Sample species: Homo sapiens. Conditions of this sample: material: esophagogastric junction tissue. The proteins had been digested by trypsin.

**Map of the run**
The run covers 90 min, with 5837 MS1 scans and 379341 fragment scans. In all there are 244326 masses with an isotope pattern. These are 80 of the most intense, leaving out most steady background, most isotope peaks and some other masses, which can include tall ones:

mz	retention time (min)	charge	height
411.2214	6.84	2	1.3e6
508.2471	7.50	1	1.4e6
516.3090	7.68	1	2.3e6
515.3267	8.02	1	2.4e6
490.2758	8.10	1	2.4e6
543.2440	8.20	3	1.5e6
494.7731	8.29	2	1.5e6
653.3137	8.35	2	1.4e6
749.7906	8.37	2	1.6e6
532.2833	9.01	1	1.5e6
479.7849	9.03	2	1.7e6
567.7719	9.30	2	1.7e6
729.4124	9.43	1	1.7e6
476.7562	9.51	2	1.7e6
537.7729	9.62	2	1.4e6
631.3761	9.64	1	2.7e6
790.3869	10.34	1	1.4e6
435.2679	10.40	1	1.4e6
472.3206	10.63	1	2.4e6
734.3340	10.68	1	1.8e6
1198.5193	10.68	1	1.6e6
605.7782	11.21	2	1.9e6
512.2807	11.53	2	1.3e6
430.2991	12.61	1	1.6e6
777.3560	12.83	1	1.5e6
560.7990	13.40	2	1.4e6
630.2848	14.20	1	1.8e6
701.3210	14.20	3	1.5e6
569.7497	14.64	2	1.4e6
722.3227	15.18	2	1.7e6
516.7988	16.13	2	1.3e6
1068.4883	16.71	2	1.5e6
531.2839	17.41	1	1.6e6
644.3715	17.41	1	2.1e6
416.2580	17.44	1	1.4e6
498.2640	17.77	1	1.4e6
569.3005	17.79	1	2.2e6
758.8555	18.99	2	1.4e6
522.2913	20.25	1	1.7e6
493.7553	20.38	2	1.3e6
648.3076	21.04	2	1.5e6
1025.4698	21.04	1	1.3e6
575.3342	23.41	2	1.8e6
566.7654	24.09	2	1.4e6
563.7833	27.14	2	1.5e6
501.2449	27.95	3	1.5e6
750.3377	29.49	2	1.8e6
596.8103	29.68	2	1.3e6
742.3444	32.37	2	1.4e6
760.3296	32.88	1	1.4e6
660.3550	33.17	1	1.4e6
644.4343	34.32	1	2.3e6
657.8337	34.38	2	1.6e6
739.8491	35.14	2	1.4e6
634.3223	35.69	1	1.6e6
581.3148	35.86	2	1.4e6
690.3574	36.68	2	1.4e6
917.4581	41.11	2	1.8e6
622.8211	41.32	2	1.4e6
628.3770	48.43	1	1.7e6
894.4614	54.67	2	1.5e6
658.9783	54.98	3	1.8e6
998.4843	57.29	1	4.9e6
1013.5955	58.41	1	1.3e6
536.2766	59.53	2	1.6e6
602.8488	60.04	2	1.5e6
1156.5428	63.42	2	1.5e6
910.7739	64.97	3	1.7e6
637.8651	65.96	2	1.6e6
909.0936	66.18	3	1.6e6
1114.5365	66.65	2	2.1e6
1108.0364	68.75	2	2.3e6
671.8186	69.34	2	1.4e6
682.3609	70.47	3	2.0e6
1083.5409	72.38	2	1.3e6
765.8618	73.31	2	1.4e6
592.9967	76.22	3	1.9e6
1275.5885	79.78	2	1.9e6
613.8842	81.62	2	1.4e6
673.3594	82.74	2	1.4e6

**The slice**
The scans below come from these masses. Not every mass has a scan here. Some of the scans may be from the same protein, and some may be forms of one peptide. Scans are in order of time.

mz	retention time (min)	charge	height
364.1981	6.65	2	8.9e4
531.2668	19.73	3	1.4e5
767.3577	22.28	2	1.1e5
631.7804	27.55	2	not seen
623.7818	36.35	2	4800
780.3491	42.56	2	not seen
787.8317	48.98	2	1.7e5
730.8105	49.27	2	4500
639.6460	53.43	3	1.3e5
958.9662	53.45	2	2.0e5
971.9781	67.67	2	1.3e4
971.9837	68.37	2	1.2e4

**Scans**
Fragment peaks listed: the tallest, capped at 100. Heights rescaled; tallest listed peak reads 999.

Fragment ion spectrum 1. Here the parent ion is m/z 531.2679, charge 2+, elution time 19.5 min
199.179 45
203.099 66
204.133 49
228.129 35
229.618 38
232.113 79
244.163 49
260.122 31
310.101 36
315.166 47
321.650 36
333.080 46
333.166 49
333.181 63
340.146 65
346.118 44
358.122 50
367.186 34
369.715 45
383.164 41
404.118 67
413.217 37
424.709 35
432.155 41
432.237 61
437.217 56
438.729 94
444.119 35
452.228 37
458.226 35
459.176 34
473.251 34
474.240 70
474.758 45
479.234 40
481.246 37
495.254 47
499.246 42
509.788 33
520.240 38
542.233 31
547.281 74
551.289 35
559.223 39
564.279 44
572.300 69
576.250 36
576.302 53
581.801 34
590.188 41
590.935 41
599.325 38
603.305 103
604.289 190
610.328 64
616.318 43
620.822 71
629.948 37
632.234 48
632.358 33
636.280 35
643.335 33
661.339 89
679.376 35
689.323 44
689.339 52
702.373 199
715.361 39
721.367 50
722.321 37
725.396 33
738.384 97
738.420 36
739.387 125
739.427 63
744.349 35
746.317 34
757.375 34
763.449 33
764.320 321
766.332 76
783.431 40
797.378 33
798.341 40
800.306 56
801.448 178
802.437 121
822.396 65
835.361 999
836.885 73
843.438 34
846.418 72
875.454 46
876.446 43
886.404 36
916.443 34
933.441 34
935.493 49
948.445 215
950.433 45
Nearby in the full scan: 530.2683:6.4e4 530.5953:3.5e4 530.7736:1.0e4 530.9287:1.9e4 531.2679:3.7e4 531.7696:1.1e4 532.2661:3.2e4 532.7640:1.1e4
Assignment: LLAC[Carbamidomethyl]GDVEGK (almost certain, 99%)
Peak annotations:
| m/z | ion |
|---|---|
| 204.133 | y2 |
| 333.181 | y3 |
| 432.237 | y4 |
| 547.281 | y5 |
| 604.289 | y6 |
| 764.320 | y7 |
| 835.361 | y8 |
| 948.445 | y9 |
| 315.166 | y3-H2O |
| 746.317 | y7-H2O |
| 199.179 | a2 |
| 432.155 | internal C[Carbamidomethyl]GDV |

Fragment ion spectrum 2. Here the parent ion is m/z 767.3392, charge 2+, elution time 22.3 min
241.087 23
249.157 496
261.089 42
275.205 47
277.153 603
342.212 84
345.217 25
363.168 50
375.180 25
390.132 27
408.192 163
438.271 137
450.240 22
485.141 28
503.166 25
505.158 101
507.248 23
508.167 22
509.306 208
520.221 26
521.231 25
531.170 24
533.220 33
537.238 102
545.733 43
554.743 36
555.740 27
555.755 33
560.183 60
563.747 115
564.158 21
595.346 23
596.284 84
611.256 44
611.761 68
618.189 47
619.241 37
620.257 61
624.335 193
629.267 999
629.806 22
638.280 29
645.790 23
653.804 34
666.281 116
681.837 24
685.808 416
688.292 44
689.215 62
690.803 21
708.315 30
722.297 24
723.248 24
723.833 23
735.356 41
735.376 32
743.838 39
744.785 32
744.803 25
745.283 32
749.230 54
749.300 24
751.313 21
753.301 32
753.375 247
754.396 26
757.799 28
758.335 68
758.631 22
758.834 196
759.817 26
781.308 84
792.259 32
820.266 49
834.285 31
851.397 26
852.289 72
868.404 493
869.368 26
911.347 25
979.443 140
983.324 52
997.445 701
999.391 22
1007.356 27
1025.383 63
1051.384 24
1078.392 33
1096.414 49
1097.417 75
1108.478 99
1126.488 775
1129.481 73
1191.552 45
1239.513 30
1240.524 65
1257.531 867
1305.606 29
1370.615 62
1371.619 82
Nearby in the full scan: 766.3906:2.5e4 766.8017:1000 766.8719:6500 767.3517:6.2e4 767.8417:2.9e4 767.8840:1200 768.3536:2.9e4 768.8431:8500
Assignment: YLMEEDEDAYKK (almost certain, 99%)
Peak annotations:
| m/z | ion |
|---|---|
| 275.205 | y2 |
| 438.271 | y3 |
| 509.306 | y4 |
| 624.335 | y5 |
| 753.375 | y6 |
| 868.404 | y7 |
| 997.445 | y8 |
| 1126.488 | y9 |
| 563.747 | y9²⁺ |
| 1257.531 | y10 |
| 629.267 | y10²⁺ |
| 1370.615 | y11 |
| 685.808 | y11²⁺ |
| 277.153 | b2 |
| 408.192 | b3 |
| 537.238 | b4 |
| 666.281 | b5 |
| 781.308 | b6 |
| 1025.383 | b8 |
| 1096.414 | b9 |
| 979.443 | y8-H2O |
| 1108.478 | y9-H2O |
| 554.743 | y9-H2O²⁺ |
| 1239.513 | y10-H2O |
| 620.257 | y10-H2O²⁺ |
| 1007.356 | b8-H2O |
| 1078.392 | b9-H2O |
| 249.157 | a2 |
| 758.335 | parent-H2O²⁺ |
| 758.834 | parent-NH3²⁺ |
| 261.089 | internal ME |
| 390.132 | internal MEE |
| 505.158 | internal MEED |
| 1371.619 | y11 iso1 |
Probable second peptide in the scan: VKNPEDLSAETMAK (2+, m/z 766.88): b3 342.212, y4 450.240, y11 1191.552, y12 1305.606

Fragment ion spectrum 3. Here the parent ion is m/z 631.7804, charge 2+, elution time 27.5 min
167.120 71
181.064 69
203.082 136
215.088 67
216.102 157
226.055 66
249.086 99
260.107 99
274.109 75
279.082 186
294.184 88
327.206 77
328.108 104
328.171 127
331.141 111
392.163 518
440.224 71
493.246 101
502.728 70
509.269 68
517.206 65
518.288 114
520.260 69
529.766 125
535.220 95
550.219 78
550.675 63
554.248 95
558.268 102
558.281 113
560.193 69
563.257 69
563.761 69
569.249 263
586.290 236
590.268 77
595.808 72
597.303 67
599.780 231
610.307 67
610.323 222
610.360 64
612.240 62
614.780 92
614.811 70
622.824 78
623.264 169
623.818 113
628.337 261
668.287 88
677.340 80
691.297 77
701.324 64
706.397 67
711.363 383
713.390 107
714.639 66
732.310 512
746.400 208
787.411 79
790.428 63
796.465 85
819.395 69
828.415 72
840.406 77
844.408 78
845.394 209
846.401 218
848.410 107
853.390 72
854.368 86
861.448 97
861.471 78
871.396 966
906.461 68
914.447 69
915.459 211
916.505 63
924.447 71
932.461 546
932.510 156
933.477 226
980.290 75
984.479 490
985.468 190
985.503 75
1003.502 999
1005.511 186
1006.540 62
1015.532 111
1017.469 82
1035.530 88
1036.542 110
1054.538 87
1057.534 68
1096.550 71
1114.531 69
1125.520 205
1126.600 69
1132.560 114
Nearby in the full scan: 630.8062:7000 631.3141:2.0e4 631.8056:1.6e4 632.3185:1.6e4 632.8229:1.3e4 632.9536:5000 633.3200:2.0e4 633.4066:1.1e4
Assignment: M[Oxidation]MLC[Carbamidomethyl]TTSQFK (more likely than not, 70%); or MM[Oxidation]LC[Carbamidomethyl]TTSQFK (less likely, 30%)
Positional isomers that this scan does not fully resolve.
Peak annotations (best match):
| m/z | ion |
|---|---|
| 294.184 | y2 |
| 509.269 | y4 |
| 610.323 | y5 |
| 711.363 | y6 |
| 871.396 | y7 |
| 984.479 | y8 |
| 558.268 | y9²⁺ |
| 279.082 | b2 |
| 392.163 | b3 |
| 853.390 | y7-H2O |
| 854.368 | y7-NH3 |
| 328.171 | b3-CH4SO |
| 599.780 | parent-CH4SO²⁺ |
| 623.264 | parent-NH3²⁺ |

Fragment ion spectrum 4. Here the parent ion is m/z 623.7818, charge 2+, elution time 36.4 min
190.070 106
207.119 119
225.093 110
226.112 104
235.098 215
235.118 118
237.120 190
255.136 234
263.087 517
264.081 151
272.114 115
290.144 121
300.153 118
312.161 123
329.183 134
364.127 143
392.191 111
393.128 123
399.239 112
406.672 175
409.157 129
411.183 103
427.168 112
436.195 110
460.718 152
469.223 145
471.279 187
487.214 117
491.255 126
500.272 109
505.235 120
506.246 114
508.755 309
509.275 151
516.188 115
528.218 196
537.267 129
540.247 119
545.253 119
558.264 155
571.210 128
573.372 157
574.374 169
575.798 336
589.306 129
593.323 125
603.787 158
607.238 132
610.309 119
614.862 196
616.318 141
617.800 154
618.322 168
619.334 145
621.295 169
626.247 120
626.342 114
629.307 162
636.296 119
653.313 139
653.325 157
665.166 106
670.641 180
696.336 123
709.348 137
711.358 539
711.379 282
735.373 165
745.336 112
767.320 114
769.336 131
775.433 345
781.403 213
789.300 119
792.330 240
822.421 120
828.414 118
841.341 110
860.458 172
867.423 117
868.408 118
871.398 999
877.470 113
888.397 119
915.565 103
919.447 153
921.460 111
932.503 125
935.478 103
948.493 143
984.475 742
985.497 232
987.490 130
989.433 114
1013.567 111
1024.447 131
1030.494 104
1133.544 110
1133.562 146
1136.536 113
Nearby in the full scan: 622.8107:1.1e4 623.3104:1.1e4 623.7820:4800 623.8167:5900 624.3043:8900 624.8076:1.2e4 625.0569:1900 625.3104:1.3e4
Assignment: MMLC[Carbamidomethyl]TTSQFK (almost certain, 99%)
Peak annotations:
| m/z | ion |
|---|---|
| 509.275 | y4 |
| 610.309 | y5 |
| 711.358 | y6 |
| 871.398 | y7 |
| 436.195 | y7²⁺ |
| 984.475 | y8 |
| 558.264 | y9²⁺ |
| 263.087 | b2 |
| 491.255 | y4-H2O |

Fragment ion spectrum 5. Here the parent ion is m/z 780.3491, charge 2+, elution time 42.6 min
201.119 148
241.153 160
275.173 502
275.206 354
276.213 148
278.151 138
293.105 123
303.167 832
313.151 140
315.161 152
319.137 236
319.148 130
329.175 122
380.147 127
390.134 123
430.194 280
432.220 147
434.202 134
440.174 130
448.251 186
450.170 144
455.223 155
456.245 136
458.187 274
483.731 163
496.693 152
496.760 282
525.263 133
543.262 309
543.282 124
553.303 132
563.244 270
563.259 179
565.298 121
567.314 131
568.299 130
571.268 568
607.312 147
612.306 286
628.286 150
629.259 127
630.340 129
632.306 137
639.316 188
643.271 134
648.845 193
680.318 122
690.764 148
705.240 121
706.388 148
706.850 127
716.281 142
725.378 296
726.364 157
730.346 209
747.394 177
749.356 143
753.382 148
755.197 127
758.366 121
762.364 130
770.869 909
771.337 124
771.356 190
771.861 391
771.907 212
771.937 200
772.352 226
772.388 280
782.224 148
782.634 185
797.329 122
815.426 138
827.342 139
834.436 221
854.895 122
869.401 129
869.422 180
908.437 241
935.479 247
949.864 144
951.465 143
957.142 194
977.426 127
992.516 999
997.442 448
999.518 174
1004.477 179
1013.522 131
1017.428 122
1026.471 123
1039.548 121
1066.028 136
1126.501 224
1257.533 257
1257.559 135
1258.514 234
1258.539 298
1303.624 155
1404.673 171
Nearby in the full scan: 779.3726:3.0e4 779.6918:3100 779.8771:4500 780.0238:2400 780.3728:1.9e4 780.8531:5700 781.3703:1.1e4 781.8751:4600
Assignment: no reliable match

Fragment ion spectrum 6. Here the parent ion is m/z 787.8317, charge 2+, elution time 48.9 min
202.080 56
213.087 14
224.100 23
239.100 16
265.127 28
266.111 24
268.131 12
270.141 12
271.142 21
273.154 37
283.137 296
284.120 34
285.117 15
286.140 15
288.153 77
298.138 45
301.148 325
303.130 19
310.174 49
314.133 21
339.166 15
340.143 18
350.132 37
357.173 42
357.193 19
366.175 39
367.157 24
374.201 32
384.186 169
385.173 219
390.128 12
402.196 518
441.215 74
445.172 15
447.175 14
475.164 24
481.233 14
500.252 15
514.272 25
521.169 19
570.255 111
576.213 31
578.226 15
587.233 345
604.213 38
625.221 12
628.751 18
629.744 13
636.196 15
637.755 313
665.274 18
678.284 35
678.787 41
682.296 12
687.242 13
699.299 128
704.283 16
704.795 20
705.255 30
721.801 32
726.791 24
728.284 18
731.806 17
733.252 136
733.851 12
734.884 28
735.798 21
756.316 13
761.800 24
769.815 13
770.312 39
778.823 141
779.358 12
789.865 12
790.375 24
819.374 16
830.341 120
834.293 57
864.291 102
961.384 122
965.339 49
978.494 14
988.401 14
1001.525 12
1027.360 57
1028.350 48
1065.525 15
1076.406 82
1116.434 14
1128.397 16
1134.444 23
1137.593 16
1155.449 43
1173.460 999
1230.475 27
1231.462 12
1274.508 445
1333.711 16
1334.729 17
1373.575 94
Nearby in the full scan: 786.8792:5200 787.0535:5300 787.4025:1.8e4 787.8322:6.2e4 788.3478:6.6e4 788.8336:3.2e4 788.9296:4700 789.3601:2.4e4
Assignment: NSVTPDMMEEMYK (almost certain, 99%)
Peak annotations:
| m/z | ion |
|---|---|
| 310.174 | y2 |
| 441.215 | y3 |
| 570.255 | y4 |
| 699.299 | y5 |
| 830.341 | y6 |
| 961.384 | y7 |
| 1076.406 | y8 |
| 1173.460 | y9 |
| 587.233 | y9²⁺ |
| 1274.508 | y10 |
| 637.755 | y10²⁺ |
| 1373.575 | y11 |
| 202.080 | b2 |
| 301.148 | b3 |
| 402.196 | b4 |
| 1134.444 | b10 |
| 1155.449 | y9-H2O |
| 578.226 | y9-H2O²⁺ |
| 628.751 | y10-H2O²⁺ |
| 678.284 | y11-H2O²⁺ |
| 721.801 | y12-H2O²⁺ |
| 283.137 | b3-H2O |
| 284.120 | b3-NH3 |
| 384.186 | b4-H2O |
| 385.173 | b4-NH3 |
| 481.233 | b5-H2O |
| 728.284 | b7-NH3 |
| 1116.434 | b10-H2O |
| 273.154 | a3 |
| 374.201 | a4 |
| 778.823 | parent-H2O²⁺ |
| 213.087 | internal PD |
| 288.153 | internal SVT |
| 314.133 | internal TPD |
| 390.128 | internal MEE |
| 445.172 | internal TPDM |
| 475.164 | internal PDMM |
| 521.169 | internal MMEE |
| 604.213 | internal PDMME |
| 733.252 | internal PDMMEE |
| 678.787 | y11-H2O²⁺ iso1 |

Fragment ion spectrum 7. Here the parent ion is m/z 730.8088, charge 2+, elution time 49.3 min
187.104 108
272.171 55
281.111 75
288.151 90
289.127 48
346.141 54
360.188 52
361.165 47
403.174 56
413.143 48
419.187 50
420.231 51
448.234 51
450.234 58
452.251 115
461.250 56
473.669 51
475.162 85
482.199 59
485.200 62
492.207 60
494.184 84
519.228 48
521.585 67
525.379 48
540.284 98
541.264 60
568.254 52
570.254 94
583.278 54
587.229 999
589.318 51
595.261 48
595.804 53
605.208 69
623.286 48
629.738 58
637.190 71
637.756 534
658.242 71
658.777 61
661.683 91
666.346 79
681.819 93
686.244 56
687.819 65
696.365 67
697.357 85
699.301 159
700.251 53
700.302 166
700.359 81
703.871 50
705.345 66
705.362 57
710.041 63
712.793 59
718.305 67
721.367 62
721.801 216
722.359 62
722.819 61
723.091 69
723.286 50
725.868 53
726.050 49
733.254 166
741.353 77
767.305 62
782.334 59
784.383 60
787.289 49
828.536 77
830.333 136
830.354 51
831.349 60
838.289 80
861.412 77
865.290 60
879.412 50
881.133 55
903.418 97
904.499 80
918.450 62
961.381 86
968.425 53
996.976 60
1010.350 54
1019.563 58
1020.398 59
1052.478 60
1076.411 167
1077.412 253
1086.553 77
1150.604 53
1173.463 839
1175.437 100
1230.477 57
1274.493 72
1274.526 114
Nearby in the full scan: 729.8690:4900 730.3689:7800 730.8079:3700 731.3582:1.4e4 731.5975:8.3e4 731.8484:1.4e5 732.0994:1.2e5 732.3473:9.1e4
Relative to scan 6, the neutral mass is about 114.05 Da lighter. The peaks in common include scan 6's y5, y6, y7, y8, y9, y9²⁺, y10 and y10²⁺. Shifted by that mass: scan 6's b4 to 288.151 (b3 here), b10 to 1020.398 (b9 here).
Assignment: SVTPDMMEEMYK (almost certain, 99%)
Peak annotations:
| m/z | ion |
|---|---|
| 570.254 | y4 |
| 699.301 | y5 |
| 830.333 | y6 |
| 961.381 | y7 |
| 1076.411 | y8 |
| 1173.463 | y9 |
| 587.229 | y9²⁺ |
| 1274.526 | y10 |
| 637.756 | y10²⁺ |
| 288.151 | b3 |
| 1020.398 | b9 |
| 721.801 | parent-H2O²⁺ |
| 733.254 | internal PDMMEE |

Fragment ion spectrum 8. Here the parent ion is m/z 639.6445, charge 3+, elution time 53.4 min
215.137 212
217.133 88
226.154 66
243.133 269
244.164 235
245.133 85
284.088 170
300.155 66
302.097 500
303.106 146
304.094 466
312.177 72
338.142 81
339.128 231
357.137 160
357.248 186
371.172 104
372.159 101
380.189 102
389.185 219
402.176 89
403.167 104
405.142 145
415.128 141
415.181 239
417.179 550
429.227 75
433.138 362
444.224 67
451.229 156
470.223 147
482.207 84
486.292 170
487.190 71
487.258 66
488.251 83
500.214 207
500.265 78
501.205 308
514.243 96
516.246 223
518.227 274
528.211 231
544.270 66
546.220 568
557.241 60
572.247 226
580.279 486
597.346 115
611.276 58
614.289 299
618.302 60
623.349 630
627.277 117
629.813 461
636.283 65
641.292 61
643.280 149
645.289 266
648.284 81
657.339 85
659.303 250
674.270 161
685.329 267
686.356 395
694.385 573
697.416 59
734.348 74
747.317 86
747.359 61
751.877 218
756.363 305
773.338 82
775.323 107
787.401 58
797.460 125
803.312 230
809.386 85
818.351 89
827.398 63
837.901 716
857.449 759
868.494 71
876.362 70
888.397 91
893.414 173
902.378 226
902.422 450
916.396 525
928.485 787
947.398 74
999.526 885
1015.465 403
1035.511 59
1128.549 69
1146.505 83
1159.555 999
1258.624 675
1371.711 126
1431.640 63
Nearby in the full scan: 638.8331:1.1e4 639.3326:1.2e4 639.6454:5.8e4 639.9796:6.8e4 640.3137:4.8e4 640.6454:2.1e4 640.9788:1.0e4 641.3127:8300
Assignment: IEGDMIVC[Carbamidomethyl]AAYAHELPK (almost certain, 99%)
Peak annotations:
| m/z | ion |
|---|---|
| 244.164 | y2 |
| 357.248 | y3 |
| 486.292 | y4 |
| 623.349 | y5 |
| 312.177 | y5²⁺ |
| 694.385 | y6 |
| 857.449 | y7 |
| 429.227 | y7²⁺ |
| 928.485 | y8 |
| 999.526 | y9 |
| 500.265 | y9²⁺ |
| 1159.555 | y10 |
| 580.279 | y10²⁺ |
| 1258.624 | y11 |
| 629.813 | y11²⁺ |
| 1371.711 | y12 |
| 686.356 | y12²⁺ |
| 751.877 | y13²⁺ |
| 809.386 | y14²⁺ |
| 837.901 | y15²⁺ |
| 902.422 | y16²⁺ |
| 243.133 | b2 |
| 300.155 | b3 |
| 415.181 | b4 |
| 546.220 | b5 |
| 659.303 | b6 |
| 1431.640 | b13 |
| 226.154 | y2-H2O |
| 893.414 | y16-H2O²⁺ |
| 528.211 | b5-H2O |
| 641.292 | b6-H2O |
| 215.137 | a2 |
| 518.227 | a5 |
| 245.133 | internal MI |
| 284.088 | internal EGD-H2O |
| 302.097 | internal EGD |
| 304.094 | internal GDM |
| 338.142 | internal AHE |
| 380.189 | internal HEL |
| 402.176 | internal VC[Carbamidomethyl]AA |
| 417.179 | internal GDMI |
| 433.138 | internal EGDM |
| 444.224 | internal IVC[Carbamidomethyl]A |
| 451.229 | internal AHEL |
| 501.205 | internal YAHE |

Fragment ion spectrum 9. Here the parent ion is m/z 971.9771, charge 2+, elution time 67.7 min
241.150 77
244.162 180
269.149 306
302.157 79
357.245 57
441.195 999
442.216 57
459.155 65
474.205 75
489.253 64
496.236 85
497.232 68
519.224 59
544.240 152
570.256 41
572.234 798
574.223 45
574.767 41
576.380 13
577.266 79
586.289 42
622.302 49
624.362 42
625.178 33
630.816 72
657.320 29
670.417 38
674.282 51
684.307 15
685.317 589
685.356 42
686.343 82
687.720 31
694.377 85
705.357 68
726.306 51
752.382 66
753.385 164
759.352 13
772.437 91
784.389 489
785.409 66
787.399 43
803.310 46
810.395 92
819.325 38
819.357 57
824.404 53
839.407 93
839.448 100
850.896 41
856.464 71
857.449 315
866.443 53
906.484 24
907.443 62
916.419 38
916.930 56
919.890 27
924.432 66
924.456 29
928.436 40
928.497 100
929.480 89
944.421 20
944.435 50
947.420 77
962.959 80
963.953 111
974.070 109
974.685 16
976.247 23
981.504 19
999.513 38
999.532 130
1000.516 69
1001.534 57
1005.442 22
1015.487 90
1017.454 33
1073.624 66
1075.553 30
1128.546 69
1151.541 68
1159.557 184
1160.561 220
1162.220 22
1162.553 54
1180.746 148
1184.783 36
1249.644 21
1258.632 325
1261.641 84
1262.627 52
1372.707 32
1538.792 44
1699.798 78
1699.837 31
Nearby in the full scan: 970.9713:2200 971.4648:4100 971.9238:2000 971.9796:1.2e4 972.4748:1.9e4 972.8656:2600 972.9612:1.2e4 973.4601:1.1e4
Compared with scan 8, the neutral mass is about 26.03 Da heavier. Shared peaks include scan 8's y2, y3, y6, y7, y8, y9, y10 and y11. Moved by the same mass: that scan's b5 to 572.234, b6 to 685.317.
Assignment: [Delta:H(2)C(2)]-IEGDMIVC[Carbamidomethyl]AAYAHELPK (highly likely, 90%)
Peak annotations:
| m/z | ion |
|---|---|
| 244.162 | y2 |
| 357.245 | y3 |
| 694.377 | y6 |
| 857.449 | y7 |
| 928.497 | y8 |
| 999.532 | y9 |
| 1159.557 | y10 |
| 1258.632 | y11 |
| 269.149 | b2 |
| 441.195 | b4 |
| 572.234 | b5 |
| 685.317 | b6 |
| 784.389 | b7 |
| 944.421 | b8 |
| 1699.798 | b15 |
| 839.448 | y7-H2O |
| 981.504 | y9-H2O |
| 241.150 | a2 |
| 544.240 | a5 |
| 916.419 | a8 |
| 962.959 | parent-H2O²⁺ |
| 1160.561 | y10 iso1 |

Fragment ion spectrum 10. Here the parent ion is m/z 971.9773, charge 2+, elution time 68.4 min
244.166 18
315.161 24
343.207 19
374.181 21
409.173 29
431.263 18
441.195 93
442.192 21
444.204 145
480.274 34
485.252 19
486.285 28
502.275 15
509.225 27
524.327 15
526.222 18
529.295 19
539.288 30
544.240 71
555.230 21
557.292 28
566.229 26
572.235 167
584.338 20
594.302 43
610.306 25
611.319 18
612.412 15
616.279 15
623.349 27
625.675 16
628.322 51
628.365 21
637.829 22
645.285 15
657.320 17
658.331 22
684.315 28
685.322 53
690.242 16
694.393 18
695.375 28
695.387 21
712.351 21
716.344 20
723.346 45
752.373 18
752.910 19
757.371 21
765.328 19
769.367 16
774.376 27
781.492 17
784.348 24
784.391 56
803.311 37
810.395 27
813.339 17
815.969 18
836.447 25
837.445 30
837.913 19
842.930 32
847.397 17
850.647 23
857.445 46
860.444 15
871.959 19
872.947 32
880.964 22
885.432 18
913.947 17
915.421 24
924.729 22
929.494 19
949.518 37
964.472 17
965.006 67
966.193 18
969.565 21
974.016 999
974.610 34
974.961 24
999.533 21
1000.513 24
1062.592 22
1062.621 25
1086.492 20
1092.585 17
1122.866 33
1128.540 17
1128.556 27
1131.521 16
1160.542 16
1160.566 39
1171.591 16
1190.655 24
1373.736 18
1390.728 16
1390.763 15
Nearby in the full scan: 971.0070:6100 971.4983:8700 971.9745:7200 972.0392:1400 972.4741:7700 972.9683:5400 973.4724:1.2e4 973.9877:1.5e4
Same precursor as scan 9. Recurring here: scan 9's b4, b5, b6, b7, y2, y6, y7 and y9.
Assignment: [Delta:H(2)C(2)]-IEGDMIVC[Carbamidomethyl]AAYAHELPK (highly likely, 90%)
Peak annotations:
| m/z | ion |
|---|---|
| 244.166 | y2 |
| 486.285 | y4 |
| 623.349 | y5 |
| 694.393 | y6 |
| 857.445 | y7 |
| 999.533 | y9 |
| 837.913 | y15²⁺ |
| 441.195 | b4 |
| 572.235 | b5 |
| 685.322 | b6 |
| 784.391 | b7 |
| 1086.492 | b10 |
| 544.240 | a5 |

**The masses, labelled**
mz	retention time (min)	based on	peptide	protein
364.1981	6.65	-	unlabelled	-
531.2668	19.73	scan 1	LLAC[Carbamidomethyl]GDVEGK	CWF19L1
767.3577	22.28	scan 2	YLMEEDEDAYKK	RPL5
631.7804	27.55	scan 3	M[Oxidation]MLC[Carbamidomethyl]TTSQFK (site uncertain)	CWF19L1
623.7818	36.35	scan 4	MMLC[Carbamidomethyl]TTSQFK	CWF19L1
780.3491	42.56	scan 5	unlabelled	-
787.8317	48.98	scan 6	NSVTPDMMEEMYK	RPL5
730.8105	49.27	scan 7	SVTPDMMEEMYK	RPL5
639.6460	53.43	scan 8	IEGDMIVC[Carbamidomethyl]AAYAHELPK	RPL5
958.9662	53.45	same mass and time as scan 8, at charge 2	IEGDMIVC[Carbamidomethyl]AAYAHELPK	RPL5
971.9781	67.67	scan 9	[Delta:H(2)C(2)]-IEGDMIVC[Carbamidomethyl]AAYAHELPK	RPL5
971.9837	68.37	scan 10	[Delta:H(2)C(2)]-IEGDMIVC[Carbamidomethyl]AAYAHELPK	RPL5

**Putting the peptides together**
- Scans 1, 3 and 4: 2 peptides of CWF19-like protein 1 (CWF19L1, Q69YN2). These scans cover residues 8-17 and 138-147 of its 538 residues.
- Scans 2, 6, 7, 8, 9 and 10: 4 peptides of Large ribosomal subunit protein uL18 (RPL5, P46777). These scans cover residues 69-85, 210-221 and 229-241 of its 297 residues.